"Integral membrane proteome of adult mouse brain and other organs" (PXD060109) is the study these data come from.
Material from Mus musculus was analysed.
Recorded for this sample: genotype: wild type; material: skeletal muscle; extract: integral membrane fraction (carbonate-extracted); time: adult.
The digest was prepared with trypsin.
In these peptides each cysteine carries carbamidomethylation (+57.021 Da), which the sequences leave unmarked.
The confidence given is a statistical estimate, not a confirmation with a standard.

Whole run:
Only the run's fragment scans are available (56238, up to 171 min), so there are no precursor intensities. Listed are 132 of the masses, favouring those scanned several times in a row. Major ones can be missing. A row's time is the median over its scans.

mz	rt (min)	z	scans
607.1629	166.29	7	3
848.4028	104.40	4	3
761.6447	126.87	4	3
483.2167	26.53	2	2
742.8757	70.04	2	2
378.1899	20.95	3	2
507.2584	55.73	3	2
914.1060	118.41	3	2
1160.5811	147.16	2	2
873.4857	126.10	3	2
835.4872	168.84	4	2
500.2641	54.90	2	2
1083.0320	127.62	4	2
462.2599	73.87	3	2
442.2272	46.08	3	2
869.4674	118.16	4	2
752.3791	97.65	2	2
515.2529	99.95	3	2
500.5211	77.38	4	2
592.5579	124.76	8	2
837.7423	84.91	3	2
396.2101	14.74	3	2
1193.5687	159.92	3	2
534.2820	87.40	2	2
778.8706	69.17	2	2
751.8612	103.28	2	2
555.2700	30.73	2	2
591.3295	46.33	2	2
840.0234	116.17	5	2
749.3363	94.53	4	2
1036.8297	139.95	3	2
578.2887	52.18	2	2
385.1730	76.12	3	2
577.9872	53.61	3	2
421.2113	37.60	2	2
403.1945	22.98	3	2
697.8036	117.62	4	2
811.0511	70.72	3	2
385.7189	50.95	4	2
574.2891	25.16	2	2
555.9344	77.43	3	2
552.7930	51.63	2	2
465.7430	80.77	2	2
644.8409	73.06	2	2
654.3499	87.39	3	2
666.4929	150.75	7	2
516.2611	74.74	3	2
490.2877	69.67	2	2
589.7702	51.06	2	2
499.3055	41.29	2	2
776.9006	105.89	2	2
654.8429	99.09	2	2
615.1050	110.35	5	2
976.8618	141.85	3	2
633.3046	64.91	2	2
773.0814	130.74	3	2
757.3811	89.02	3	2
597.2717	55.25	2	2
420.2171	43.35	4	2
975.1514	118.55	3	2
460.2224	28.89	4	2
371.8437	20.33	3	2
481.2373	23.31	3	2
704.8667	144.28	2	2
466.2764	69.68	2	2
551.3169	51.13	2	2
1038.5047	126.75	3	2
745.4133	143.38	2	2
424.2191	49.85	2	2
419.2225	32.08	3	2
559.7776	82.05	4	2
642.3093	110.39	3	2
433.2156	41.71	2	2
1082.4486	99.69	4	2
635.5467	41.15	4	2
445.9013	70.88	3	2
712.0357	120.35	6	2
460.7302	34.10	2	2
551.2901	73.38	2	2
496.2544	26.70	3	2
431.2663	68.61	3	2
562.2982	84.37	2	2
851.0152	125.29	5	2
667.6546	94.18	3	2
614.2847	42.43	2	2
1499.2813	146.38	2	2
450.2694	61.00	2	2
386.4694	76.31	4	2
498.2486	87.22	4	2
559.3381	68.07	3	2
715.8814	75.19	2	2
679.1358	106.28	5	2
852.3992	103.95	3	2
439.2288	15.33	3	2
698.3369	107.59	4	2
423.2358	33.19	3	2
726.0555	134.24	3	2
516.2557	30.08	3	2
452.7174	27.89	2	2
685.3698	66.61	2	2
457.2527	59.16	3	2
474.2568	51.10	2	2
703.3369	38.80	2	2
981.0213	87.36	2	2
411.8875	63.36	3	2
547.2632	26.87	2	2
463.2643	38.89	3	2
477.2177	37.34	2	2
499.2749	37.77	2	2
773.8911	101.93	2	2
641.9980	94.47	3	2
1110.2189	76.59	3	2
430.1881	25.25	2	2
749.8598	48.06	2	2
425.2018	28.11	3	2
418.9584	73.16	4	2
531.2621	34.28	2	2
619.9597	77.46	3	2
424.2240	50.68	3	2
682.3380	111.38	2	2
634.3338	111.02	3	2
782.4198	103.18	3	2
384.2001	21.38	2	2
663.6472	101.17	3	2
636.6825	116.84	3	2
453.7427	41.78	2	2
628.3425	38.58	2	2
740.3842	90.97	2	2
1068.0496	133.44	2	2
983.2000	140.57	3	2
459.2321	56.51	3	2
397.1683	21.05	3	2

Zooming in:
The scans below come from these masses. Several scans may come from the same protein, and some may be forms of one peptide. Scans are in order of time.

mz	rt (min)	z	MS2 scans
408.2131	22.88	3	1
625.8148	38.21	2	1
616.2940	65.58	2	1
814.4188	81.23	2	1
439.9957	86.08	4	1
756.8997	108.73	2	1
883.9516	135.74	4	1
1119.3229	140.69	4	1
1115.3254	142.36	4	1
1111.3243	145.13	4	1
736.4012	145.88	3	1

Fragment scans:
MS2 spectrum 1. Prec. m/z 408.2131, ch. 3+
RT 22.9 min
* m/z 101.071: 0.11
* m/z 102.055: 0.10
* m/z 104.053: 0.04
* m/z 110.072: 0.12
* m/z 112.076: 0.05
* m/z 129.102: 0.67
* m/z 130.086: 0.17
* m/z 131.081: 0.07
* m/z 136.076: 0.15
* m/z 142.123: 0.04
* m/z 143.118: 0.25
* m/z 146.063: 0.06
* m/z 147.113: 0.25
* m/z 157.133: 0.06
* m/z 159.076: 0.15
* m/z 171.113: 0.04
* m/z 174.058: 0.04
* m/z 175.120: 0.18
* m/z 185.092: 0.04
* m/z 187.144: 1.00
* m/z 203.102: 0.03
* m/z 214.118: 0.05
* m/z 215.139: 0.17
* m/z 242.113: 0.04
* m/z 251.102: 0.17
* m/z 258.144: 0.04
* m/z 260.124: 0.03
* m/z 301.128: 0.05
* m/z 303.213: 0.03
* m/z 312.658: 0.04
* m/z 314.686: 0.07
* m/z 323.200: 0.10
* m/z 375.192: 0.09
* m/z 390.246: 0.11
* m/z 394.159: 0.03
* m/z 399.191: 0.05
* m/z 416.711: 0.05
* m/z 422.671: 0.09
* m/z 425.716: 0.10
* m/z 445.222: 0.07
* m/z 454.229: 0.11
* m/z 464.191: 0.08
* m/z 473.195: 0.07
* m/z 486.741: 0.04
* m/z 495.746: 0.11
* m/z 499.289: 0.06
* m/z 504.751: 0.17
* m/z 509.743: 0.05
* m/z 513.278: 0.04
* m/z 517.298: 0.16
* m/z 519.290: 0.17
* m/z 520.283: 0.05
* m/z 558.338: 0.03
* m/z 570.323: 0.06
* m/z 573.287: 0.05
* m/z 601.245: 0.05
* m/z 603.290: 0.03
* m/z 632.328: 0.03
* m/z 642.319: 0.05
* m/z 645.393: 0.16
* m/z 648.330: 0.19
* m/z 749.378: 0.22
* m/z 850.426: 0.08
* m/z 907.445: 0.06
Proposed peptides: {"TLTGTTEESKR": "firm"}
From: a variant or close relative of Collagen alpha-3(VI) chain (Col6a3, E9PWQ3)
What each peak is:
* m/z 101.071: 0.11 = unknown
* m/z 102.055: 0.10 = immonium E
* m/z 104.053: 0.04 = unknown
* m/z 110.072: 0.12 = unknown
* m/z 112.076: 0.05 = unknown
* m/z 129.102: 0.67 = unknown
* m/z 130.086: 0.17 = unknown
* m/z 131.081: 0.07 = int TG-CO
* m/z 136.076: 0.15 = unknown
* m/z 142.123: 0.04 = unknown
* m/z 143.118: 0.25 = unknown
* m/z 146.063: 0.06 = unknown
* m/z 147.113: 0.25 = unknown
* m/z 157.133: 0.06 = unknown
* m/z 159.076: 0.15 = int TG
* m/z 171.113: 0.04 = unknown
* m/z 174.058: 0.04 = unknown
* m/z 175.120: 0.18 = y1
* m/z 185.092: 0.04 = int TT-H2O
* m/z 187.144: 1.00 = a2
* m/z 203.102: 0.03 = int TT
* m/z 214.118: 0.05 = unknown
* m/z 215.139: 0.17 = b2
* m/z 242.113: 0.04 = int TGT-H2O
* m/z 251.102: 0.17 = unknown
* m/z 258.144: 0.04 = unknown
* m/z 260.124: 0.03 = int TGT
* m/z 301.128: 0.05 = unknown
* m/z 303.213: 0.03 = y2
* m/z 312.658: 0.04 = unknown
* m/z 314.686: 0.07 = unknown
* m/z 323.200: 0.10 = unknown
* m/z 375.192: 0.09 = y6 2+
* m/z 390.246: 0.11 = y3
* m/z 394.159: 0.03 = unknown
* m/z 399.191: 0.05 = unknown
* m/z 416.711: 0.05 = y7-H2O 2+
* m/z 422.671: 0.09 = unknown
* m/z 425.716: 0.10 = y7 2+
* m/z 445.222: 0.07 = y8-H2O 2+
* m/z 454.229: 0.11 = y8 2+
* m/z 464.191: 0.08 = unknown
* m/z 473.195: 0.07 = unknown
* m/z 486.741: 0.04 = unknown
* m/z 495.746: 0.11 = y9-H2O 2+
* m/z 499.289: 0.06 = unknown
* m/z 504.751: 0.17 = y9 2+
* m/z 509.743: 0.05 = unknown
* m/z 513.278: 0.04 = unknown
* m/z 517.298: 0.16 = unknown
* m/z 519.290: 0.17 = y4
* m/z 520.283: 0.05 = unknown
* m/z 558.338: 0.03 = unknown
* m/z 570.323: 0.06 = unknown
* m/z 573.287: 0.05 = unknown
* m/z 601.245: 0.05 = unknown
* m/z 603.290: 0.03 = unknown
* m/z 632.328: 0.03 = unknown
* m/z 642.319: 0.05 = unknown
* m/z 645.393: 0.16 = unknown
* m/z 648.330: 0.19 = y5
* m/z 749.378: 0.22 = y6
* m/z 850.426: 0.08 = y7
* m/z 907.445: 0.06 = y8

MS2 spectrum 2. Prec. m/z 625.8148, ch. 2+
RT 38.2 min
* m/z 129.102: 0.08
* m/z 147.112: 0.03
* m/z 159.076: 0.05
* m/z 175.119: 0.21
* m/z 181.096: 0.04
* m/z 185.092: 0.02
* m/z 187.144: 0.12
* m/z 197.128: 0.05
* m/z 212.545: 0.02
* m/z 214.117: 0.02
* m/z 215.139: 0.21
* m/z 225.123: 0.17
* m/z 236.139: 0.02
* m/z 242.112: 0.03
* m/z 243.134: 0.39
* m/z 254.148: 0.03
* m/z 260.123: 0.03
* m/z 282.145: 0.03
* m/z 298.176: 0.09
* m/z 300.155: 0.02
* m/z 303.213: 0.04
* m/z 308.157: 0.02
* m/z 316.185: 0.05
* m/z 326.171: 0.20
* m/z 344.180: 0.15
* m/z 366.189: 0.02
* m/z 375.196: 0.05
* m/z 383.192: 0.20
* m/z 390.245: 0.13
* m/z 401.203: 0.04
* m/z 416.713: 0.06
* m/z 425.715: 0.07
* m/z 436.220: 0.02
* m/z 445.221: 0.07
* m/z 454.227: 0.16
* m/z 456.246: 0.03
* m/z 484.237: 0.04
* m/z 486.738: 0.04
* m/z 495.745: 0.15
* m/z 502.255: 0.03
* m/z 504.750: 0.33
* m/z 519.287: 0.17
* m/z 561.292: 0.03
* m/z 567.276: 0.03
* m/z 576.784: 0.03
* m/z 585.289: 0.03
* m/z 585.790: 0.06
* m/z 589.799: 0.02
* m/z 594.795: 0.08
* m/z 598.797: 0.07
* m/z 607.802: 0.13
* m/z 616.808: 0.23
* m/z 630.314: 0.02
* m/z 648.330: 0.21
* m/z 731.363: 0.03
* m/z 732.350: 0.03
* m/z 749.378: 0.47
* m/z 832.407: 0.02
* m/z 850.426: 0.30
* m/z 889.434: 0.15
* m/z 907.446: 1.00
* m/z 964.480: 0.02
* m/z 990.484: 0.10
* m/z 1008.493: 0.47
Compared with scan 1, the neutral mass is about 28.00 Da heavier. Recurring here: that scan's y5, y6, y6 2+, y7, y7 2+, y8, y8 2+ and y9 2+. Moved by the same mass: that scan's b2 to 243.134.
Proposed peptides: {"[Formyl]-TLTGTTEESKR": "good"}
From: a variant or close relative of Collagen alpha-3(VI) chain (Col6a3, E9PWQ3)
What each peak is:
* m/z 129.102: 0.08 = unknown
* m/z 147.112: 0.03 = unknown
* m/z 159.076: 0.05 = int TG
* m/z 175.119: 0.21 = y1
* m/z 181.096: 0.04 = unknown
* m/z 185.092: 0.02 = unknown
* m/z 187.144: 0.12 = unknown
* m/z 197.128: 0.05 = unknown
* m/z 212.545: 0.02 = unknown
* m/z 214.117: 0.02 = unknown
* m/z 215.139: 0.21 = a2
* m/z 225.123: 0.17 = b2-H2O
* m/z 236.139: 0.02 = unknown
* m/z 242.112: 0.03 = int TGT-H2O
* m/z 243.134: 0.39 = b2
* m/z 254.148: 0.03 = unknown
* m/z 260.123: 0.03 = int TGT
* m/z 282.145: 0.03 = unknown
* m/z 298.176: 0.09 = unknown
* m/z 300.155: 0.02 = unknown
* m/z 303.213: 0.04 = y2
* m/z 308.157: 0.02 = unknown
* m/z 316.185: 0.05 = a3
* m/z 326.171: 0.20 = b3-H2O
* m/z 344.180: 0.15 = b3
* m/z 366.189: 0.02 = y6-H2O 2+
* m/z 375.196: 0.05 = y6 2+
* m/z 383.192: 0.20 = b4-H2O
* m/z 390.245: 0.13 = y3
* m/z 401.203: 0.04 = b4
* m/z 416.713: 0.06 = y7-H2O 2+
* m/z 425.715: 0.07 = y7 2+
* m/z 436.220: 0.02 = unknown
* m/z 445.221: 0.07 = y8-H2O 2+
* m/z 454.227: 0.16 = y8 2+
* m/z 456.246: 0.03 = unknown
* m/z 484.237: 0.04 = b5-H2O
* m/z 486.738: 0.04 = unknown
* m/z 495.745: 0.15 = y9-H2O 2+
* m/z 502.255: 0.03 = b5
* m/z 504.750: 0.33 = y9 2+
* m/z 519.287: 0.17 = y4
* m/z 561.292: 0.03 = y10 2+
* m/z 567.276: 0.03 = unknown
* m/z 576.784: 0.03 = unknown
* m/z 585.289: 0.03 = b6-H2O
* m/z 585.790: 0.06 = unknown
* m/z 589.799: 0.02 = unknown
* m/z 594.795: 0.08 = unknown
* m/z 598.797: 0.07 = unknown
* m/z 607.802: 0.13 = unknown
* m/z 616.808: 0.23 = prec-H2O 2+
* m/z 630.314: 0.02 = y5-H2O
* m/z 648.330: 0.21 = y5
* m/z 731.363: 0.03 = y6-H2O
* m/z 732.350: 0.03 = unknown
* m/z 749.378: 0.47 = y6
* m/z 832.407: 0.02 = y7-H2O
* m/z 850.426: 0.30 = y7
* m/z 889.434: 0.15 = y8-H2O
* m/z 907.446: 1.00 = y8
* m/z 964.480: 0.02 = unknown
* m/z 990.484: 0.10 = y9-H2O
* m/z 1008.493: 0.47 = y9

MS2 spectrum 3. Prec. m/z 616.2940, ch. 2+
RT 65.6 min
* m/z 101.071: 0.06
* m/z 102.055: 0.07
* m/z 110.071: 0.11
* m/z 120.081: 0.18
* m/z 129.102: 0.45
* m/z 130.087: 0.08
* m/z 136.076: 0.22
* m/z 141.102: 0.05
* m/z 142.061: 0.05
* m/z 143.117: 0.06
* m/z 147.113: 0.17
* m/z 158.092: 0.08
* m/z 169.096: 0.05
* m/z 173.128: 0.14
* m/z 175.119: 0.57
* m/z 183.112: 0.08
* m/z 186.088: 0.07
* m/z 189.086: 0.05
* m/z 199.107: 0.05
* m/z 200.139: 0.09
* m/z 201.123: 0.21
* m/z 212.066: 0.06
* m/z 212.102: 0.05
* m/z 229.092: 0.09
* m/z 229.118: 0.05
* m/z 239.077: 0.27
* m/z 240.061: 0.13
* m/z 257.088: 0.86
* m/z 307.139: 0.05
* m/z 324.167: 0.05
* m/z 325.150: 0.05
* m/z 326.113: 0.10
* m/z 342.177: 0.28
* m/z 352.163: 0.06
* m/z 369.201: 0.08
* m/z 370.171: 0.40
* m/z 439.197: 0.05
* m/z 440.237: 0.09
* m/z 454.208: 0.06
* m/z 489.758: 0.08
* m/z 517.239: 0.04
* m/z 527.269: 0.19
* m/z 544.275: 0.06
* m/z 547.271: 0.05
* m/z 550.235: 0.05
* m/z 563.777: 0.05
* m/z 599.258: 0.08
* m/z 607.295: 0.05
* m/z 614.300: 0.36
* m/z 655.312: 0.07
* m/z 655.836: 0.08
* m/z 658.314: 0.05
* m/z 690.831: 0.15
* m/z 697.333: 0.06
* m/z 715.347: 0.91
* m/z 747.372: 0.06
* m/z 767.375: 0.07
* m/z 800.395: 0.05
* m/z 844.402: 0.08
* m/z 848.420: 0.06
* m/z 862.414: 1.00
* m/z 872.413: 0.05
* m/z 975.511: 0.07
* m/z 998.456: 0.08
Proposed peptides: {"[Formyl]-NNLFTSSAGHR": "good"}
From: Collagen alpha-3(VI) chain (Col6a3, E9PWQ3)
What each peak is:
* m/z 101.071: 0.06 = unknown
* m/z 102.055: 0.07 = unknown
* m/z 110.071: 0.11 = immonium H
* m/z 120.081: 0.18 = immonium F
* m/z 129.102: 0.45 = unknown
* m/z 130.087: 0.08 = unknown
* m/z 136.076: 0.22 = unknown
* m/z 141.102: 0.05 = unknown
* m/z 142.061: 0.05 = unknown
* m/z 143.117: 0.06 = unknown
* m/z 147.113: 0.17 = unknown
* m/z 158.092: 0.08 = y1-NH3
* m/z 169.096: 0.05 = unknown
* m/z 173.128: 0.14 = unknown
* m/z 175.119: 0.57 = y1
* m/z 183.112: 0.08 = unknown
* m/z 186.088: 0.07 = unknown
* m/z 189.086: 0.05 = int TS
* m/z 199.107: 0.05 = unknown
* m/z 200.139: 0.09 = unknown
* m/z 201.123: 0.21 = unknown
* m/z 212.066: 0.06 = unknown
* m/z 212.102: 0.05 = unknown
* m/z 229.092: 0.09 = a2
* m/z 229.118: 0.05 = unknown
* m/z 239.077: 0.27 = b2-H2O
* m/z 240.061: 0.13 = b2-NH3
* m/z 257.088: 0.86 = b2
* m/z 307.139: 0.05 = unknown
* m/z 324.167: 0.05 = unknown
* m/z 325.150: 0.05 = unknown
* m/z 326.113: 0.10 = unknown
* m/z 342.177: 0.28 = a3
* m/z 352.163: 0.06 = b3-H2O
* m/z 369.201: 0.08 = y3
* m/z 370.171: 0.40 = b3
* m/z 439.197: 0.05 = unknown
* m/z 440.237: 0.09 = y4
* m/z 454.208: 0.06 = unknown
* m/z 489.758: 0.08 = unknown
* m/z 517.239: 0.04 = b4
* m/z 527.269: 0.19 = y5
* m/z 544.275: 0.06 = unknown
* m/z 547.271: 0.05 = unknown
* m/z 550.235: 0.05 = unknown
* m/z 563.777: 0.05 = unknown
* m/z 599.258: 0.08 = unknown
* m/z 607.295: 0.05 = prec-H2O 2+
* m/z 614.300: 0.36 = y6
* m/z 655.312: 0.07 = unknown
* m/z 655.836: 0.08 = unknown
* m/z 658.314: 0.05 = unknown
* m/z 690.831: 0.15 = unknown
* m/z 697.333: 0.06 = y7-H2O
* m/z 715.347: 0.91 = y7
* m/z 747.372: 0.06 = unknown
* m/z 767.375: 0.07 = unknown
* m/z 800.395: 0.05 = unknown
* m/z 844.402: 0.08 = y8-H2O
* m/z 848.420: 0.06 = unknown
* m/z 862.414: 1.00 = y8
* m/z 872.413: 0.05 = unknown
* m/z 975.511: 0.07 = unknown
* m/z 998.456: 0.08 = unknown

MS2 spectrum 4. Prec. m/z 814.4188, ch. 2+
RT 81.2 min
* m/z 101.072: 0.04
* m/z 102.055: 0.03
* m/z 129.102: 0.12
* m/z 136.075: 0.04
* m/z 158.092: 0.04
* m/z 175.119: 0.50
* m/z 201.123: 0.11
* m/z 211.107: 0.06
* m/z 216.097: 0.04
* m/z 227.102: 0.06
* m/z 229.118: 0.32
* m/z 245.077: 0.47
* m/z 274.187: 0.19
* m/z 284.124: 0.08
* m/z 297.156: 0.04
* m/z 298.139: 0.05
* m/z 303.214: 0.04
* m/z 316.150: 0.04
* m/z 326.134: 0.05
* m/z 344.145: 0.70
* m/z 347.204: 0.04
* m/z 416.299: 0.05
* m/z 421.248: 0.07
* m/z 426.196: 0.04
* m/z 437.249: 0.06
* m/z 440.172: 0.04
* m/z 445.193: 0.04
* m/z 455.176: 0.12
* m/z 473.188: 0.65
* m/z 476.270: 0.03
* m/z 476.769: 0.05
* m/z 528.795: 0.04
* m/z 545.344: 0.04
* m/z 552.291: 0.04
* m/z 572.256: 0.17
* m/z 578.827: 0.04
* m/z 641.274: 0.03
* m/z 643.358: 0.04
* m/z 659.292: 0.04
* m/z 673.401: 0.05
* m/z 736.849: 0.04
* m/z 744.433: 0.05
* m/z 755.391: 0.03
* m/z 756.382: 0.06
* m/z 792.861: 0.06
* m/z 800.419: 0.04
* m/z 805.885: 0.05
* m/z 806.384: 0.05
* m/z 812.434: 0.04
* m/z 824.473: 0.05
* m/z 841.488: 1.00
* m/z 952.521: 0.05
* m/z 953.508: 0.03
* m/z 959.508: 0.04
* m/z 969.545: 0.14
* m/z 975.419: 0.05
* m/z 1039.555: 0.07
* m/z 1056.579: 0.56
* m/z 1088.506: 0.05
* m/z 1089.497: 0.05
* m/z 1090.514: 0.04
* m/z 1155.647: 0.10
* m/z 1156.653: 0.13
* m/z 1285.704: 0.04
Proposed peptides: {"[Formyl]-SLDEVSQPAQELKR": "good"}
From: Collagen alpha-3(VI) chain (Col6a3, E9PWQ3)
What each peak is:
* m/z 101.072: 0.04 = immonium Q
* m/z 102.055: 0.03 = immonium E
* m/z 129.102: 0.12 = unknown
* m/z 136.075: 0.04 = unknown
* m/z 158.092: 0.04 = y1-NH3
* m/z 175.119: 0.50 = y1
* m/z 201.123: 0.11 = a2
* m/z 211.107: 0.06 = b2-H2O
* m/z 216.097: 0.04 = int SQ
* m/z 227.102: 0.06 = unknown
* m/z 229.118: 0.32 = b2
* m/z 245.077: 0.47 = int DE
* m/z 274.187: 0.19 = unknown
* m/z 284.124: 0.08 = unknown
* m/z 297.156: 0.04 = int QPA
* m/z 298.139: 0.05 = unknown
* m/z 303.214: 0.04 = y2
* m/z 316.150: 0.04 = a3
* m/z 326.134: 0.05 = b3-H2O
* m/z 344.145: 0.70 = b3
* m/z 347.204: 0.04 = unknown
* m/z 416.299: 0.05 = y3
* m/z 421.248: 0.07 = y7 2+
* m/z 426.196: 0.04 = int PAQE
* m/z 437.249: 0.06 = unknown
* m/z 440.172: 0.04 = unknown
* m/z 445.193: 0.04 = a4
* m/z 455.176: 0.12 = b4-H2O
* m/z 473.188: 0.65 = b4
* m/z 476.270: 0.03 = y8-H2O 2+
* m/z 476.769: 0.05 = y8-NH3 2+
* m/z 528.795: 0.04 = y9 2+
* m/z 545.344: 0.04 = y4
* m/z 552.291: 0.04 = unknown
* m/z 572.256: 0.17 = b5
* m/z 578.827: 0.04 = unknown
* m/z 641.274: 0.03 = b6-H2O
* m/z 643.358: 0.04 = unknown
* m/z 659.292: 0.04 = b6
* m/z 673.401: 0.05 = y5
* m/z 736.849: 0.04 = unknown
* m/z 744.433: 0.05 = y6
* m/z 755.391: 0.03 = unknown
* m/z 756.382: 0.06 = unknown
* m/z 792.861: 0.06 = unknown
* m/z 800.419: 0.04 = unknown
* m/z 805.885: 0.05 = unknown
* m/z 806.384: 0.05 = unknown
* m/z 812.434: 0.04 = unknown
* m/z 824.473: 0.05 = unknown
* m/z 841.488: 1.00 = y7
* m/z 952.521: 0.05 = y8-NH3
* m/z 953.508: 0.03 = unknown
* m/z 959.508: 0.04 = unknown
* m/z 969.545: 0.14 = y8
* m/z 975.419: 0.05 = unknown
* m/z 1039.555: 0.07 = y9-NH3
* m/z 1056.579: 0.56 = y9
* m/z 1088.506: 0.05 = unknown
* m/z 1089.497: 0.05 = unknown
* m/z 1090.514: 0.04 = unknown
* m/z 1155.647: 0.10 = y10
* m/z 1156.653: 0.13 = y10 M+1
* m/z 1285.704: 0.04 = unknown

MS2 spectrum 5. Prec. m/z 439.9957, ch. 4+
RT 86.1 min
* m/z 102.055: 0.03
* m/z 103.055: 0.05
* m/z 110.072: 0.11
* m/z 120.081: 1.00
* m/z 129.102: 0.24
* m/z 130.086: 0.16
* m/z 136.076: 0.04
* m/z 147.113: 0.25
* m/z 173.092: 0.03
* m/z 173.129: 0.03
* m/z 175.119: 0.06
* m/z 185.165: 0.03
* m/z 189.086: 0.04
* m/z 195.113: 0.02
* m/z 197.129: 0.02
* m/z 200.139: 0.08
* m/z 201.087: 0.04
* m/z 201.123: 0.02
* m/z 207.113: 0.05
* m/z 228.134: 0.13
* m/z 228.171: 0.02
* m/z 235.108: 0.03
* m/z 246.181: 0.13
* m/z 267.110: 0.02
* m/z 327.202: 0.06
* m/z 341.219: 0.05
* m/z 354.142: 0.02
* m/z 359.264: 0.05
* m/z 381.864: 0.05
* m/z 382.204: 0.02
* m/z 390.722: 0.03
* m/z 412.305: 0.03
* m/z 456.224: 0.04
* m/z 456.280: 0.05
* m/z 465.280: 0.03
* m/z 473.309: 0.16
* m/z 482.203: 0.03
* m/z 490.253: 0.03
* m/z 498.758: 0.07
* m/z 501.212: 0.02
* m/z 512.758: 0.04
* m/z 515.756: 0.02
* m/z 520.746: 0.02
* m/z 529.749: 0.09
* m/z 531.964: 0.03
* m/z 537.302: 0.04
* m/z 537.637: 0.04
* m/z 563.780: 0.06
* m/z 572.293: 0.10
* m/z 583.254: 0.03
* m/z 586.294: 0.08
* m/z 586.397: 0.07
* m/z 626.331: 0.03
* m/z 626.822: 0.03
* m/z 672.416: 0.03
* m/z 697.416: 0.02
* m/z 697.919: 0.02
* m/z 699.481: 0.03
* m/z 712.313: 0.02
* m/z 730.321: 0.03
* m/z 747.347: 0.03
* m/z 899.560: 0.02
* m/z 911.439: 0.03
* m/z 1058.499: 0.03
Proposed peptides: {"FSEHQTKAEILNLVK": "firm"}
From: Collagen alpha-3(VI) chain (Col6a3, E9PWQ3)
What each peak is:
* m/z 102.055: 0.03 = immonium E
* m/z 103.055: 0.05 = unknown
* m/z 110.072: 0.11 = immonium H
* m/z 120.081: 1.00 = immonium F
* m/z 129.102: 0.24 = y1-H2O
* m/z 130.086: 0.16 = y1-NH3
* m/z 136.076: 0.04 = unknown
* m/z 147.113: 0.25 = y1
* m/z 173.092: 0.03 = int AE-CO
* m/z 173.129: 0.03 = unknown
* m/z 175.119: 0.06 = unknown
* m/z 185.165: 0.03 = unknown
* m/z 189.086: 0.04 = unknown
* m/z 195.113: 0.02 = unknown
* m/z 197.129: 0.02 = unknown
* m/z 200.139: 0.08 = int KA
* m/z 201.087: 0.04 = int AE
* m/z 201.123: 0.02 = unknown
* m/z 207.113: 0.05 = a2
* m/z 228.134: 0.13 = int LN
* m/z 228.171: 0.02 = y2-H2O
* m/z 235.108: 0.03 = b2
* m/z 246.181: 0.13 = y2
* m/z 267.110: 0.02 = int EH
* m/z 327.202: 0.06 = int NLV
* m/z 341.219: 0.05 = int ILN
* m/z 354.142: 0.02 = int SEH
* m/z 359.264: 0.05 = y3
* m/z 381.864: 0.05 = unknown
* m/z 382.204: 0.02 = unknown
* m/z 390.722: 0.03 = unknown
* m/z 412.305: 0.03 = unknown
* m/z 456.224: 0.04 = b8-H2O 2+
* m/z 456.280: 0.05 = y4-NH3
* m/z 465.280: 0.03 = y12 3+
* m/z 473.309: 0.16 = y4
* m/z 482.203: 0.03 = int SEHQ
* m/z 490.253: 0.03 = unknown
* m/z 498.758: 0.07 = unknown
* m/z 501.212: 0.02 = b4
* m/z 512.758: 0.04 = unknown
* m/z 515.756: 0.02 = unknown
* m/z 520.746: 0.02 = b9-H2O 2+
* m/z 529.749: 0.09 = b9 2+
* m/z 531.964: 0.03 = unknown
* m/z 537.302: 0.04 = y14 3+
* m/z 537.637: 0.04 = y14 3+ M+1
* m/z 563.780: 0.06 = unknown
* m/z 572.293: 0.10 = unknown
* m/z 583.254: 0.03 = unknown
* m/z 586.294: 0.08 = b10 2+
* m/z 586.397: 0.07 = y5
* m/z 626.331: 0.03 = unknown
* m/z 626.822: 0.03 = unknown
* m/z 672.416: 0.03 = unknown
* m/z 697.416: 0.02 = y12 2+
* m/z 697.919: 0.02 = y12 2+ M+1
* m/z 699.481: 0.03 = y6
* m/z 712.313: 0.02 = b6-H2O
* m/z 730.321: 0.03 = b6
* m/z 747.347: 0.03 = unknown
* m/z 899.560: 0.02 = y8
* m/z 911.439: 0.03 = b8-H2O
* m/z 1058.499: 0.03 = b9

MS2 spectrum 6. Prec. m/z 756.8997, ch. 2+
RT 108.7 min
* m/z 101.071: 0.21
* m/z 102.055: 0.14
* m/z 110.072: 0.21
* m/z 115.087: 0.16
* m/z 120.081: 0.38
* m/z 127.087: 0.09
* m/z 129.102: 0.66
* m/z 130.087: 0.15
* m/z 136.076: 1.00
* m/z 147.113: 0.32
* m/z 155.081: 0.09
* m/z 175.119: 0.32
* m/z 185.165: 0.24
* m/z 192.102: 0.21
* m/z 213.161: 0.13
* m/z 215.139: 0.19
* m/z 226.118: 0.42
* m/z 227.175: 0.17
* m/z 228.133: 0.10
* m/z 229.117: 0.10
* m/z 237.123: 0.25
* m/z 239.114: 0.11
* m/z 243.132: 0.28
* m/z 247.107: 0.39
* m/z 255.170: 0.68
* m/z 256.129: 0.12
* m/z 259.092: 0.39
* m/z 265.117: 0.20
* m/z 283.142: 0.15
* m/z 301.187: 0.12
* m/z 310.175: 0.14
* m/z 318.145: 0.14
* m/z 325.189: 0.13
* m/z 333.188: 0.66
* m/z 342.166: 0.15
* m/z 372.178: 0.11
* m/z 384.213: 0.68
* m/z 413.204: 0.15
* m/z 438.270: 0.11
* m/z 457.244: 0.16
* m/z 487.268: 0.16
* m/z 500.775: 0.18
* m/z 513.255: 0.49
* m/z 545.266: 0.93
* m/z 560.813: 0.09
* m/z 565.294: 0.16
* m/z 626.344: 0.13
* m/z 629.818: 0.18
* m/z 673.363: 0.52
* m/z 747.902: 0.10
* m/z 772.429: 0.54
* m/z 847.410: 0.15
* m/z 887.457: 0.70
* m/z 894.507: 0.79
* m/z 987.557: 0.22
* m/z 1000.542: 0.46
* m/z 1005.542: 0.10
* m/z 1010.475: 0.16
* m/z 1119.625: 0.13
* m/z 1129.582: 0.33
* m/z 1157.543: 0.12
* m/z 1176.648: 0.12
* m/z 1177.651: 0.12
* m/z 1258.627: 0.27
Proposed peptides: {"[Formyl]-IIEELDVKPDGTR": "good"}
From: Collagen alpha-3(VI) chain (Col6a3, E9PWQ3)
What each peak is:
* m/z 101.071: 0.21 = unknown
* m/z 102.055: 0.14 = immonium E
* m/z 110.072: 0.21 = unknown
* m/z 115.087: 0.16 = unknown
* m/z 120.081: 0.38 = unknown
* m/z 127.087: 0.09 = unknown
* m/z 129.102: 0.66 = unknown
* m/z 130.087: 0.15 = unknown
* m/z 136.076: 1.00 = unknown
* m/z 147.113: 0.32 = unknown
* m/z 155.081: 0.09 = unknown
* m/z 175.119: 0.32 = y1
* m/z 185.165: 0.24 = unknown
* m/z 192.102: 0.21 = unknown
* m/z 213.161: 0.13 = unknown
* m/z 215.139: 0.19 = int IE-CO
* m/z 226.118: 0.42 = unknown
* m/z 227.175: 0.17 = a2
* m/z 228.133: 0.10 = unknown
* m/z 229.117: 0.10 = int LD
* m/z 237.123: 0.25 = unknown
* m/z 239.114: 0.11 = unknown
* m/z 243.132: 0.28 = int IE
* m/z 247.107: 0.39 = unknown
* m/z 255.170: 0.68 = b2
* m/z 256.129: 0.12 = unknown
* m/z 259.092: 0.39 = int EE
* m/z 265.117: 0.20 = unknown
* m/z 283.142: 0.15 = unknown
* m/z 301.187: 0.12 = unknown
* m/z 310.175: 0.14 = unknown
* m/z 318.145: 0.14 = unknown
* m/z 325.189: 0.13 = unknown
* m/z 333.188: 0.66 = y3
* m/z 342.166: 0.15 = unknown
* m/z 372.178: 0.11 = int IEE
* m/z 384.213: 0.68 = b3
* m/z 413.204: 0.15 = unknown
* m/z 438.270: 0.11 = unknown
* m/z 457.244: 0.16 = unknown
* m/z 487.268: 0.16 = unknown
* m/z 500.775: 0.18 = y9 2+
* m/z 513.255: 0.49 = b4
* m/z 545.266: 0.93 = y5
* m/z 560.813: 0.09 = unknown
* m/z 565.294: 0.16 = y10 2+
* m/z 626.344: 0.13 = b5
* m/z 629.818: 0.18 = y11 2+
* m/z 673.363: 0.52 = y6
* m/z 747.902: 0.10 = unknown
* m/z 772.429: 0.54 = y7
* m/z 847.410: 0.15 = unknown
* m/z 887.457: 0.70 = y8
* m/z 894.507: 0.79 = unknown
* m/z 987.557: 0.22 = unknown
* m/z 1000.542: 0.46 = y9
* m/z 1005.542: 0.10 = unknown
* m/z 1010.475: 0.16 = unknown
* m/z 1119.625: 0.13 = unknown
* m/z 1129.582: 0.33 = y10
* m/z 1157.543: 0.12 = unknown
* m/z 1176.648: 0.12 = unknown
* m/z 1177.651: 0.12 = unknown
* m/z 1258.627: 0.27 = y11

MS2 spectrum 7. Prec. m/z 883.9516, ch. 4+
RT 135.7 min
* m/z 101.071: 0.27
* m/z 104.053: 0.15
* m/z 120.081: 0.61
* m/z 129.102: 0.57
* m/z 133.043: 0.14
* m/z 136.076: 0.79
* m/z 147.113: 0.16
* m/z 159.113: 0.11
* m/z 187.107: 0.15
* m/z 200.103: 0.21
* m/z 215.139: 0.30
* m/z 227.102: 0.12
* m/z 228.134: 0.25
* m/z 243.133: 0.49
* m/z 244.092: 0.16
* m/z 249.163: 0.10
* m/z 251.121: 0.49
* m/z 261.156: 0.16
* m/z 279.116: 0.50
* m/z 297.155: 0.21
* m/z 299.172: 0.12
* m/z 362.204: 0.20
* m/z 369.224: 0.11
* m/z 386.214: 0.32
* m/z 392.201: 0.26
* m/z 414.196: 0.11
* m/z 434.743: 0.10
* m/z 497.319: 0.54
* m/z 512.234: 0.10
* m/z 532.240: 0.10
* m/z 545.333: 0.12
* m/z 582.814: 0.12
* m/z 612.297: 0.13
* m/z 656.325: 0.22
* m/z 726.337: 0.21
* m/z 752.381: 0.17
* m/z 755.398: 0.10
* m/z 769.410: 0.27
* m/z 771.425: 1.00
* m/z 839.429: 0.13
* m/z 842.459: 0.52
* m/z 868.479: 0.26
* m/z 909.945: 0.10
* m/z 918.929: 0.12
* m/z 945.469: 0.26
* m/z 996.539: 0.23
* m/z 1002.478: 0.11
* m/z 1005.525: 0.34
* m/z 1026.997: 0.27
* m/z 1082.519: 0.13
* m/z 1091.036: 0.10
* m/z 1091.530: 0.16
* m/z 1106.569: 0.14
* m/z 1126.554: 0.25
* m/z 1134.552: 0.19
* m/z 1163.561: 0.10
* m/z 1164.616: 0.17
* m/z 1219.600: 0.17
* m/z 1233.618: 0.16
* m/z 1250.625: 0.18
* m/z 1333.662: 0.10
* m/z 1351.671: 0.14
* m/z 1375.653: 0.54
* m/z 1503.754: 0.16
Proposed peptides: {"LEIGQDLVQVSVAQYADTVKPEFYLNSYTNK": "firm"}
From: Collagen alpha-3(VI) chain (Col6a3, E9PWQ3)
What each peak is:
* m/z 101.071: 0.27 = immonium Q
* m/z 104.053: 0.15 = unknown
* m/z 120.081: 0.61 = immonium F
* m/z 129.102: 0.57 = y1-H2O
* m/z 133.043: 0.14 = unknown
* m/z 136.076: 0.79 = immonium Y
* m/z 147.113: 0.16 = y1
* m/z 159.113: 0.11 = int VS-CO
* m/z 187.107: 0.15 = int VS
* m/z 200.103: 0.21 = int AQ
* m/z 215.139: 0.30 = a2
* m/z 227.102: 0.12 = int PE
* m/z 228.134: 0.25 = int VQ
* m/z 243.133: 0.49 = b2
* m/z 244.092: 0.16 = int QD
* m/z 249.163: 0.10 = unknown
* m/z 251.121: 0.49 = unknown
* m/z 261.156: 0.16 = y2
* m/z 279.116: 0.50 = unknown
* m/z 297.155: 0.21 = unknown
* m/z 299.172: 0.12 = int IGQ
* m/z 362.204: 0.20 = y3
* m/z 369.224: 0.11 = unknown
* m/z 386.214: 0.32 = unknown
* m/z 392.201: 0.26 = unknown
* m/z 414.196: 0.11 = int IGQD
* m/z 434.743: 0.10 = unknown
* m/z 497.319: 0.54 = unknown
* m/z 512.234: 0.10 = unknown
* m/z 532.240: 0.10 = unknown
* m/z 545.333: 0.12 = unknown
* m/z 582.814: 0.12 = unknown
* m/z 612.297: 0.13 = y5
* m/z 656.325: 0.22 = b6
* m/z 726.337: 0.21 = y6
* m/z 752.381: 0.17 = y12 2+
* m/z 755.398: 0.10 = unknown
* m/z 769.410: 0.27 = b7
* m/z 771.425: 1.00 = unknown
* m/z 839.429: 0.13 = y7
* m/z 842.459: 0.52 = unknown
* m/z 868.479: 0.26 = b8
* m/z 909.945: 0.10 = y15 2+
* m/z 918.929: 0.12 = unknown
* m/z 945.469: 0.26 = y16 2+
* m/z 996.539: 0.23 = b9
* m/z 1002.478: 0.11 = y8
* m/z 1005.525: 0.34 = unknown
* m/z 1026.997: 0.27 = y17 2+
* m/z 1082.519: 0.13 = y18-NH3 2+
* m/z 1091.036: 0.10 = y18 2+
* m/z 1091.530: 0.16 = y18 2+ M+1
* m/z 1106.569: 0.14 = unknown
* m/z 1126.554: 0.25 = y19 2+
* m/z 1134.552: 0.19 = unknown
* m/z 1163.561: 0.10 = unknown
* m/z 1164.616: 0.17 = b11-H2O
* m/z 1219.600: 0.17 = y21 2+
* m/z 1233.618: 0.16 = unknown
* m/z 1250.625: 0.18 = unknown
* m/z 1333.662: 0.10 = unknown
* m/z 1351.671: 0.14 = unknown
* m/z 1375.653: 0.54 = y11
* m/z 1503.754: 0.16 = y12
Likely interfering peptide: MFIIDKVDGDVCSLNEFSITGSTYAPEGEVLK (4+), giving 279.116: b2, 392.201: b3, 545.333: y5, 771.425: y7, 842.459: y8, 1005.525: y9, 1106.569: y10, 1134.552: b10, 1233.618: b11, 1250.625: y12, 1351.671: y13

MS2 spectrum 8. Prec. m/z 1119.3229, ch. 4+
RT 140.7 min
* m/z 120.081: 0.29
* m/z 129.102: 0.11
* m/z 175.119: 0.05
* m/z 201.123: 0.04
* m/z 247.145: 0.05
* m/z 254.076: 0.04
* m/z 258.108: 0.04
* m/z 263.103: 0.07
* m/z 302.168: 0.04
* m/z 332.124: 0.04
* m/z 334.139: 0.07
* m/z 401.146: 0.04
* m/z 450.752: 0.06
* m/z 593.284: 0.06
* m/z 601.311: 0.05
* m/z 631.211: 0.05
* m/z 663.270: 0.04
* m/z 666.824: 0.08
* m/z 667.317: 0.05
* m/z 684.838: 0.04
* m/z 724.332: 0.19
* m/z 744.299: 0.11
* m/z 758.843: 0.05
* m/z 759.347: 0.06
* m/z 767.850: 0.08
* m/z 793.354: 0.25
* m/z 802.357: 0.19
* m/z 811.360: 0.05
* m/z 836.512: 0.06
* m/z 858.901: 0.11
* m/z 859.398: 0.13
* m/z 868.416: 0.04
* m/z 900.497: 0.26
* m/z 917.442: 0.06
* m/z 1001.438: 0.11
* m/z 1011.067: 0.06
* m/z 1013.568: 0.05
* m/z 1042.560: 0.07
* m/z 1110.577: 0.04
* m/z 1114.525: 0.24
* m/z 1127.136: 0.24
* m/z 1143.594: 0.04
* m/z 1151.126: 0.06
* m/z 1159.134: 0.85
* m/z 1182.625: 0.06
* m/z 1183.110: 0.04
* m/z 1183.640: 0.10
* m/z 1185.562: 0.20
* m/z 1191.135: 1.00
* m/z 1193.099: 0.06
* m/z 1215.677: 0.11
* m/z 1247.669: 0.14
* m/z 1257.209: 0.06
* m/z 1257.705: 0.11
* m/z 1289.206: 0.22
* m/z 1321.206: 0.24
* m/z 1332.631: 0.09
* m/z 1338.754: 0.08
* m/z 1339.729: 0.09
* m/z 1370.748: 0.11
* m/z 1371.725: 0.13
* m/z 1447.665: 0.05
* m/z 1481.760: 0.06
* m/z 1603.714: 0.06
Proposed peptides: {"AADEDELKEIAFDSSLVFIPAEFRPAPLQNM[Oxidation]LPSLM[Oxidation]APLR": "good"}
From: Collagen alpha-3(VI) chain (Col6a3, E9PWQ3)
What each peak is:
* m/z 120.081: 0.29 = immonium F
* m/z 129.102: 0.11 = unknown
* m/z 175.119: 0.05 = y1
* m/z 201.123: 0.04 = int SL
* m/z 247.145: 0.05 = int VF
* m/z 254.076: 0.04 = unknown
* m/z 258.108: 0.04 = b3
* m/z 263.103: 0.07 = int FD
* m/z 302.168: 0.04 = y5 2+
* m/z 332.124: 0.04 = unknown
* m/z 334.139: 0.07 = int AFD
* m/z 401.146: 0.04 = unknown
* m/z 450.752: 0.06 = y8 2+
* m/z 593.284: 0.06 = b11 2+
* m/z 601.311: 0.05 = int PAEFR
* m/z 631.211: 0.05 = unknown
* m/z 663.270: 0.04 = unknown
* m/z 666.824: 0.08 = b12 2+
* m/z 667.317: 0.05 = unknown
* m/z 684.838: 0.04 = unknown
* m/z 724.332: 0.19 = b13 2+
* m/z 744.299: 0.11 = b7
* m/z 758.843: 0.05 = b14-H2O 2+
* m/z 759.347: 0.06 = b14-H2O 2+ M+1
* m/z 767.850: 0.08 = b14 2+
* m/z 793.354: 0.25 = unknown
* m/z 802.357: 0.19 = b15-H2O 2+
* m/z 811.360: 0.05 = b15 2+
* m/z 836.512: 0.06 = unknown
* m/z 858.901: 0.11 = b16-H2O 2+
* m/z 859.398: 0.13 = b16-NH3 2+
* m/z 868.416: 0.04 = unknown
* m/z 900.497: 0.26 = y8
* m/z 917.442: 0.06 = b17 2+
* m/z 1001.438: 0.11 = b9
* m/z 1011.067: 0.06 = unknown
* m/z 1013.568: 0.05 = unknown
* m/z 1042.560: 0.07 = y18 2+
* m/z 1110.577: 0.04 = unknown
* m/z 1114.525: 0.24 = b10
* m/z 1127.136: 0.24 = unknown
* m/z 1143.594: 0.04 = y10-NH3
* m/z 1151.126: 0.06 = unknown
* m/z 1159.134: 0.85 = y21-CH4SO 2+
* m/z 1182.625: 0.06 = y21-NH3 2+
* m/z 1183.110: 0.04 = unknown
* m/z 1183.640: 0.10 = unknown
* m/z 1185.562: 0.20 = b11
* m/z 1191.135: 1.00 = y21 2+
* m/z 1193.099: 0.06 = unknown
* m/z 1215.677: 0.11 = y22-CH4SO 2+
* m/z 1247.669: 0.14 = y22 2+
* m/z 1257.209: 0.06 = unknown
* m/z 1257.705: 0.11 = unknown
* m/z 1289.206: 0.22 = y23-CH4SO 2+
* m/z 1321.206: 0.24 = y23 2+
* m/z 1332.631: 0.09 = b12
* m/z 1338.754: 0.08 = unknown
* m/z 1339.729: 0.09 = unknown
* m/z 1370.748: 0.11 = y24 2+
* m/z 1371.725: 0.13 = unknown
* m/z 1447.665: 0.05 = b13
* m/z 1481.760: 0.06 = unknown
* m/z 1603.714: 0.06 = b15-H2O

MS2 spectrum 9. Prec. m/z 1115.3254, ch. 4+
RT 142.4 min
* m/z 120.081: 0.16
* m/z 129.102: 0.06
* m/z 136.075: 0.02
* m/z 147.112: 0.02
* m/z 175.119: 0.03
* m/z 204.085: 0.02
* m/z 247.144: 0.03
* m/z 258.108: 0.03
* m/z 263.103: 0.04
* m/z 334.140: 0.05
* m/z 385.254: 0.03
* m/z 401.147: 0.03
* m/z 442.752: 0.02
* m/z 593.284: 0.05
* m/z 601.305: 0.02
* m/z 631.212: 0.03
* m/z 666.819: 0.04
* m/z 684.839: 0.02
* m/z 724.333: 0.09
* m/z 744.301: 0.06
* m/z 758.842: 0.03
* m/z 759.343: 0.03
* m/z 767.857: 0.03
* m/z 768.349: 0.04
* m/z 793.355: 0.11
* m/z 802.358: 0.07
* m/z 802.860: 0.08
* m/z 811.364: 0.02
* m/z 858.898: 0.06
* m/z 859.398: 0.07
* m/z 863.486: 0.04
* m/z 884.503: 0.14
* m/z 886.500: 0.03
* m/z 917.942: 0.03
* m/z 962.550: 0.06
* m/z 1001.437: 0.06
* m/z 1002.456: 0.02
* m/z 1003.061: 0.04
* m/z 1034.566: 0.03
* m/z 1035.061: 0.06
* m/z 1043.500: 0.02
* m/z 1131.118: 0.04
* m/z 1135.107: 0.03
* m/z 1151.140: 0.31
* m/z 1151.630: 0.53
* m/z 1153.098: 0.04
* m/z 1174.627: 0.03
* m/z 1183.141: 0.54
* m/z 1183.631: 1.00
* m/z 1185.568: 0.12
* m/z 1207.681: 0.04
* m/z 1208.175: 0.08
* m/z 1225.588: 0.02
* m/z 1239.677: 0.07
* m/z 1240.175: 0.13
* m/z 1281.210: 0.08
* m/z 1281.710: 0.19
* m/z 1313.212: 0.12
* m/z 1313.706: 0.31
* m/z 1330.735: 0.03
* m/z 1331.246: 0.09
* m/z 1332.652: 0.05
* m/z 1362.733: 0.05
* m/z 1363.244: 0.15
Against scan 8, the neutral mass is about 15.99 Da lighter. The peaks in common include that scan's b11, b11 2+, b12, b12 2+, b13 2+, b14 2+, b15 2+ and y1. Shifted by that mass, divided by the ion's charge: that scan's y8 to 884.503, y8 2+ to 442.752, y18 2+ to 1034.566, y21 2+ to 1183.141, y22 2+ to 1239.677.
Proposed peptides: {"AADEDELKEIAFDSSLVFIPAEFRPAPLQNM[Oxidation]LPSLMAPLR": "good"}
From: Collagen alpha-3(VI) chain (Col6a3, E9PWQ3)
What each peak is:
* m/z 120.081: 0.16 = immonium F
* m/z 129.102: 0.06 = unknown
* m/z 136.075: 0.02 = unknown
* m/z 147.112: 0.02 = unknown
* m/z 175.119: 0.03 = y1
* m/z 204.085: 0.02 = unknown
* m/z 247.144: 0.03 = unknown
* m/z 258.108: 0.03 = b3
* m/z 263.103: 0.04 = unknown
* m/z 334.140: 0.05 = int AFD
* m/z 385.254: 0.03 = y3
* m/z 401.147: 0.03 = unknown
* m/z 442.752: 0.02 = y8 2+
* m/z 593.284: 0.05 = b11 2+
* m/z 601.305: 0.02 = int PAEFR
* m/z 631.212: 0.03 = b6
* m/z 666.819: 0.04 = b12 2+
* m/z 684.839: 0.02 = unknown
* m/z 724.333: 0.09 = b13 2+
* m/z 744.301: 0.06 = b7
* m/z 758.842: 0.03 = b14-H2O 2+
* m/z 759.343: 0.03 = b14-NH3 2+
* m/z 767.857: 0.03 = b14 2+
* m/z 768.349: 0.04 = unknown
* m/z 793.355: 0.11 = unknown
* m/z 802.358: 0.07 = b15-H2O 2+
* m/z 802.860: 0.08 = b15-NH3 2+
* m/z 811.364: 0.02 = b15 2+
* m/z 858.898: 0.06 = b16-H2O 2+
* m/z 859.398: 0.07 = b16-NH3 2+
* m/z 863.486: 0.04 = unknown
* m/z 884.503: 0.14 = y8
* m/z 886.500: 0.03 = unknown
* m/z 917.942: 0.03 = unknown
* m/z 962.550: 0.06 = unknown
* m/z 1001.437: 0.06 = b9
* m/z 1002.456: 0.02 = unknown
* m/z 1003.061: 0.04 = unknown
* m/z 1034.566: 0.03 = y18 2+
* m/z 1035.061: 0.06 = y18 2+ M+1
* m/z 1043.500: 0.02 = unknown
* m/z 1131.118: 0.04 = unknown
* m/z 1135.107: 0.03 = unknown
* m/z 1151.140: 0.31 = unknown
* m/z 1151.630: 0.53 = unknown
* m/z 1153.098: 0.04 = unknown
* m/z 1174.627: 0.03 = y21-NH3 2+
* m/z 1183.141: 0.54 = y21 2+
* m/z 1183.631: 1.00 = unknown
* m/z 1185.568: 0.12 = b11
* m/z 1207.681: 0.04 = unknown
* m/z 1208.175: 0.08 = unknown
* m/z 1225.588: 0.02 = unknown
* m/z 1239.677: 0.07 = y22 2+
* m/z 1240.175: 0.13 = y22 2+ M+1
* m/z 1281.210: 0.08 = y23-CH4SO 2+
* m/z 1281.710: 0.19 = y23-CH4SO 2+ M+1
* m/z 1313.212: 0.12 = y23 2+
* m/z 1313.706: 0.31 = y23 2+ M+1
* m/z 1330.735: 0.03 = y24-CH4SO 2+
* m/z 1331.246: 0.09 = y24-CH4SO 2+ M+1
* m/z 1332.652: 0.05 = b12
* m/z 1362.733: 0.05 = y24 2+
* m/z 1363.244: 0.15 = y24 2+ M+1

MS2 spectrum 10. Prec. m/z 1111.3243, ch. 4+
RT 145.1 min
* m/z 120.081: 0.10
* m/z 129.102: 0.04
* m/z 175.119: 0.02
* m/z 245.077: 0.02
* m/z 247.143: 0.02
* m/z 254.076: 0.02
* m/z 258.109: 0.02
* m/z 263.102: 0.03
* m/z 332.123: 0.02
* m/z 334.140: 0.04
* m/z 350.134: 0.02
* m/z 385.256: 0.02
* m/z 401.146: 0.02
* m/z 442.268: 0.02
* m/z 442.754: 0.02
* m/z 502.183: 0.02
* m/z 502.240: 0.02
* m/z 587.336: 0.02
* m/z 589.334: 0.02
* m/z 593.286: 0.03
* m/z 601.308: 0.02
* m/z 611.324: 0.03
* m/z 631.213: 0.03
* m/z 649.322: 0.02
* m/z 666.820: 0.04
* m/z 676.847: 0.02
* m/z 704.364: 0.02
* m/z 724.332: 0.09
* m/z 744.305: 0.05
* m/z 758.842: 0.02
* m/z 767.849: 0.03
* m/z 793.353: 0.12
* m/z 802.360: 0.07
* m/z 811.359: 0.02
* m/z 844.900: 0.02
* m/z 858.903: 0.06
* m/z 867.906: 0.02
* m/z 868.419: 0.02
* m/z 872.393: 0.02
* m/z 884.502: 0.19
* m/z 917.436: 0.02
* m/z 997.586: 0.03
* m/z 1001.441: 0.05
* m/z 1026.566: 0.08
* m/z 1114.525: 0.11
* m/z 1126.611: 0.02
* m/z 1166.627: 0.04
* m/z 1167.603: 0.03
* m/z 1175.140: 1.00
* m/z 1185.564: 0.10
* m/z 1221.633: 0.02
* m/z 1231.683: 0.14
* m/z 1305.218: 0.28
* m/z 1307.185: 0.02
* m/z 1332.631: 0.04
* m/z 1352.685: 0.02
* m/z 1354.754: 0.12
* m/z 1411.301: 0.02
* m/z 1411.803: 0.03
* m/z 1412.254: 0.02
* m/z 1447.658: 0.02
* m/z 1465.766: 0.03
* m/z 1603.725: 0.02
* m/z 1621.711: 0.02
Relative to scan 9, the neutral mass is about 16.00 Da lighter. The peaks in common include scan 9's b12 2+, b13 2+, b14 2+, b15 2+, y1, y3, y8 and y8 2+. Shifted by that mass, divided by the ion's charge: that scan's y18 2+ to 1026.566, y21 2+ to 1175.140, y22 2+ to 1231.683, y23 2+ to 1305.218, y24 2+ to 1354.754.
Proposed peptides: {"AADEDELKEIAFDSSLVFIPAEFRPAPLQNMLPSLMAPLR": "firm"}
From: Collagen alpha-3(VI) chain (Col6a3, E9PWQ3)
What each peak is:
* m/z 120.081: 0.10 = immonium F
* m/z 129.102: 0.04 = unknown
* m/z 175.119: 0.02 = y1
* m/z 245.077: 0.02 = int DE
* m/z 247.143: 0.02 = int VF
* m/z 254.076: 0.02 = unknown
* m/z 258.109: 0.02 = b3
* m/z 263.102: 0.03 = int FD
* m/z 332.123: 0.02 = int FDS-H2O
* m/z 334.140: 0.04 = int AFD
* m/z 350.134: 0.02 = int FDS
* m/z 385.256: 0.02 = y3
* m/z 401.146: 0.02 = unknown
* m/z 442.268: 0.02 = int KEIA
* m/z 442.754: 0.02 = y8 2+
* m/z 502.183: 0.02 = b5
* m/z 502.240: 0.02 = unknown
* m/z 587.336: 0.02 = y5
* m/z 589.334: 0.02 = unknown
* m/z 593.286: 0.03 = b11 2+
* m/z 601.308: 0.02 = int PAEFR
* m/z 611.324: 0.03 = unknown
* m/z 631.213: 0.03 = unknown
* m/z 649.322: 0.02 = unknown
* m/z 666.820: 0.04 = b12 2+
* m/z 676.847: 0.02 = unknown
* m/z 704.364: 0.02 = unknown
* m/z 724.332: 0.09 = b13 2+
* m/z 744.305: 0.05 = b7
* m/z 758.842: 0.02 = b14-H2O 2+
* m/z 767.849: 0.03 = b14 2+
* m/z 793.353: 0.12 = unknown
* m/z 802.360: 0.07 = b15-H2O 2+
* m/z 811.359: 0.02 = b15 2+
* m/z 844.900: 0.02 = unknown
* m/z 858.903: 0.06 = b16-H2O 2+
* m/z 867.906: 0.02 = b16 2+
* m/z 868.419: 0.02 = unknown
* m/z 872.393: 0.02 = b8
* m/z 884.502: 0.19 = y8
* m/z 917.436: 0.02 = b17 2+
* m/z 997.586: 0.03 = y9
* m/z 1001.441: 0.05 = b9
* m/z 1026.566: 0.08 = y18 2+
* m/z 1114.525: 0.11 = b10
* m/z 1126.611: 0.02 = y20 2+
* m/z 1166.627: 0.04 = y21-NH3 2+
* m/z 1167.603: 0.03 = unknown
* m/z 1175.140: 1.00 = y21 2+
* m/z 1185.564: 0.10 = b11
* m/z 1221.633: 0.02 = unknown
* m/z 1231.683: 0.14 = y22 2+
* m/z 1305.218: 0.28 = y23 2+
* m/z 1307.185: 0.02 = unknown
* m/z 1332.631: 0.04 = b12
* m/z 1352.685: 0.02 = unknown
* m/z 1354.754: 0.12 = y24 2+
* m/z 1411.301: 0.02 = unknown
* m/z 1411.803: 0.03 = unknown
* m/z 1412.254: 0.02 = unknown
* m/z 1447.658: 0.02 = b13
* m/z 1465.766: 0.03 = unknown
* m/z 1603.725: 0.02 = b15-H2O
* m/z 1621.711: 0.02 = b15

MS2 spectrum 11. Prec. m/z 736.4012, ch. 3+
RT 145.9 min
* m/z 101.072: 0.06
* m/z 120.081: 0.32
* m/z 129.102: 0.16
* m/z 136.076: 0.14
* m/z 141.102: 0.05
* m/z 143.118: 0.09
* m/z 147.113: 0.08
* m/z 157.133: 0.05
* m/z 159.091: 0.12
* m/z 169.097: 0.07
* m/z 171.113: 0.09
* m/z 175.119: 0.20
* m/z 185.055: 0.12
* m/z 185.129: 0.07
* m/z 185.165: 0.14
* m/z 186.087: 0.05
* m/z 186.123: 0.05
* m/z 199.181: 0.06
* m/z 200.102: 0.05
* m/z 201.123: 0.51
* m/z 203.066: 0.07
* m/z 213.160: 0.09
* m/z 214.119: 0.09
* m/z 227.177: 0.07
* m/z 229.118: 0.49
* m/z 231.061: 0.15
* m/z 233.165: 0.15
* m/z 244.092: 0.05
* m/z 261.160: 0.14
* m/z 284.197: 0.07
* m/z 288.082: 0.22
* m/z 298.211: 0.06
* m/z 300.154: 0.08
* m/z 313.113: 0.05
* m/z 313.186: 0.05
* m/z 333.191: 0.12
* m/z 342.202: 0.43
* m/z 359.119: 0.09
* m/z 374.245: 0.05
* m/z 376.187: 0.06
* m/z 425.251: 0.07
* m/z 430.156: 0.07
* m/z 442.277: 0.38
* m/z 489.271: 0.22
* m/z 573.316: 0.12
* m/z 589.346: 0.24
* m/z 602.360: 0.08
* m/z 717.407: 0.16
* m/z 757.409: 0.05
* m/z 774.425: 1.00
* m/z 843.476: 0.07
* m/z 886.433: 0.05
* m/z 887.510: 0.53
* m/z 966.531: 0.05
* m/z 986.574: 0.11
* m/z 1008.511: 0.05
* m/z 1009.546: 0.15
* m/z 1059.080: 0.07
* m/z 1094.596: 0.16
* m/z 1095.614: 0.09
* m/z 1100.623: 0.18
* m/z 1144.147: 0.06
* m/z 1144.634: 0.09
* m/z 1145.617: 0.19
Proposed peptides: {"DILFLFDGSVNVLGQFPAVR": "firm"}
From: Collagen alpha-3(VI) chain (Col6a3, E9PWQ3)
What each peak is:
* m/z 101.072: 0.06 = immonium Q
* m/z 120.081: 0.32 = immonium F
* m/z 129.102: 0.16 = unknown
* m/z 136.076: 0.14 = unknown
* m/z 141.102: 0.05 = int PA-CO
* m/z 143.118: 0.09 = int LG-CO
* m/z 147.113: 0.08 = unknown
* m/z 157.133: 0.05 = unknown
* m/z 159.091: 0.12 = unknown
* m/z 169.097: 0.07 = int PA
* m/z 171.113: 0.09 = int LG
* m/z 175.119: 0.20 = y1
* m/z 185.055: 0.12 = unknown
* m/z 185.129: 0.07 = unknown
* m/z 185.165: 0.14 = int VL-CO
* m/z 186.087: 0.05 = int GQ
* m/z 186.123: 0.05 = int VN-CO
* m/z 199.181: 0.06 = int IL-CO
* m/z 200.102: 0.05 = unknown
* m/z 201.123: 0.51 = a2
* m/z 203.066: 0.07 = unknown
* m/z 213.160: 0.09 = int VL
* m/z 214.119: 0.09 = int VN
* m/z 227.177: 0.07 = int IL
* m/z 229.118: 0.49 = b2
* m/z 231.061: 0.15 = unknown
* m/z 233.165: 0.15 = int LF-CO
* m/z 244.092: 0.05 = unknown
* m/z 261.160: 0.14 = int LF
* m/z 284.197: 0.07 = unknown
* m/z 288.082: 0.22 = unknown
* m/z 298.211: 0.06 = unknown
* m/z 300.154: 0.08 = unknown
* m/z 313.113: 0.05 = unknown
* m/z 313.186: 0.05 = int VNV
* m/z 333.191: 0.12 = unknown
* m/z 342.202: 0.43 = b3
* m/z 359.119: 0.09 = unknown
* m/z 374.245: 0.05 = int ILF
* m/z 376.187: 0.06 = int LFD
* m/z 425.251: 0.07 = y4-NH3
* m/z 430.156: 0.07 = unknown
* m/z 442.277: 0.38 = y4
* m/z 489.271: 0.22 = b4
* m/z 573.316: 0.12 = unknown
* m/z 589.346: 0.24 = y5
* m/z 602.360: 0.08 = b5
* m/z 717.407: 0.16 = y6
* m/z 757.409: 0.05 = unknown
* m/z 774.425: 1.00 = y7
* m/z 843.476: 0.07 = unknown
* m/z 886.433: 0.05 = unknown
* m/z 887.510: 0.53 = y8
* m/z 966.531: 0.05 = unknown
* m/z 986.574: 0.11 = y9
* m/z 1008.511: 0.05 = b9
* m/z 1009.546: 0.15 = unknown
* m/z 1059.080: 0.07 = unknown
* m/z 1094.596: 0.16 = unknown
* m/z 1095.614: 0.09 = unknown
* m/z 1100.623: 0.18 = y10
* m/z 1144.147: 0.06 = unknown
* m/z 1144.634: 0.09 = unknown
* m/z 1145.617: 0.19 = unknown

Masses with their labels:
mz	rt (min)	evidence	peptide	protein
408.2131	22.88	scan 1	TLTGTTEESKR	a variant or close relative of Col6a3
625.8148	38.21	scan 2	[Formyl]-TLTGTTEESKR	a variant or close relative of Col6a3
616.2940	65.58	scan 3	[Formyl]-NNLFTSSAGHR	Col6a3
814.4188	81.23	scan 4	[Formyl]-SLDEVSQPAQELKR	Col6a3
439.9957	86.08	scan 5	FSEHQTKAEILNLVK	Col6a3
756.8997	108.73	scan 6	[Formyl]-IIEELDVKPDGTR	Col6a3
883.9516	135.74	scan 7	LEIGQDLVQVSVAQYADTVKPEFYLNSYTNK	Col6a3
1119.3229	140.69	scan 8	AADEDELKEIAFDSSLVFIPAEFRPAPLQNM[Oxidation]LPSLM[Oxidation]APLR	Col6a3
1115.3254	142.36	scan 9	AADEDELKEIAFDSSLVFIPAEFRPAPLQNM[Oxidation]LPSLMAPLR	Col6a3
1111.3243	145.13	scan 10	AADEDELKEIAFDSSLVFIPAEFRPAPLQNMLPSLMAPLR	Col6a3
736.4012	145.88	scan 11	DILFLFDGSVNVLGQFPAVR	Col6a3

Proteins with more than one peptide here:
- Scans 1, 2, 3, 4, 5, 6, 7, 8, 9, 10 and 11: 8 peptides of Collagen alpha-3(VI) chain (Col6a3, E9PWQ3) or of its close relatives.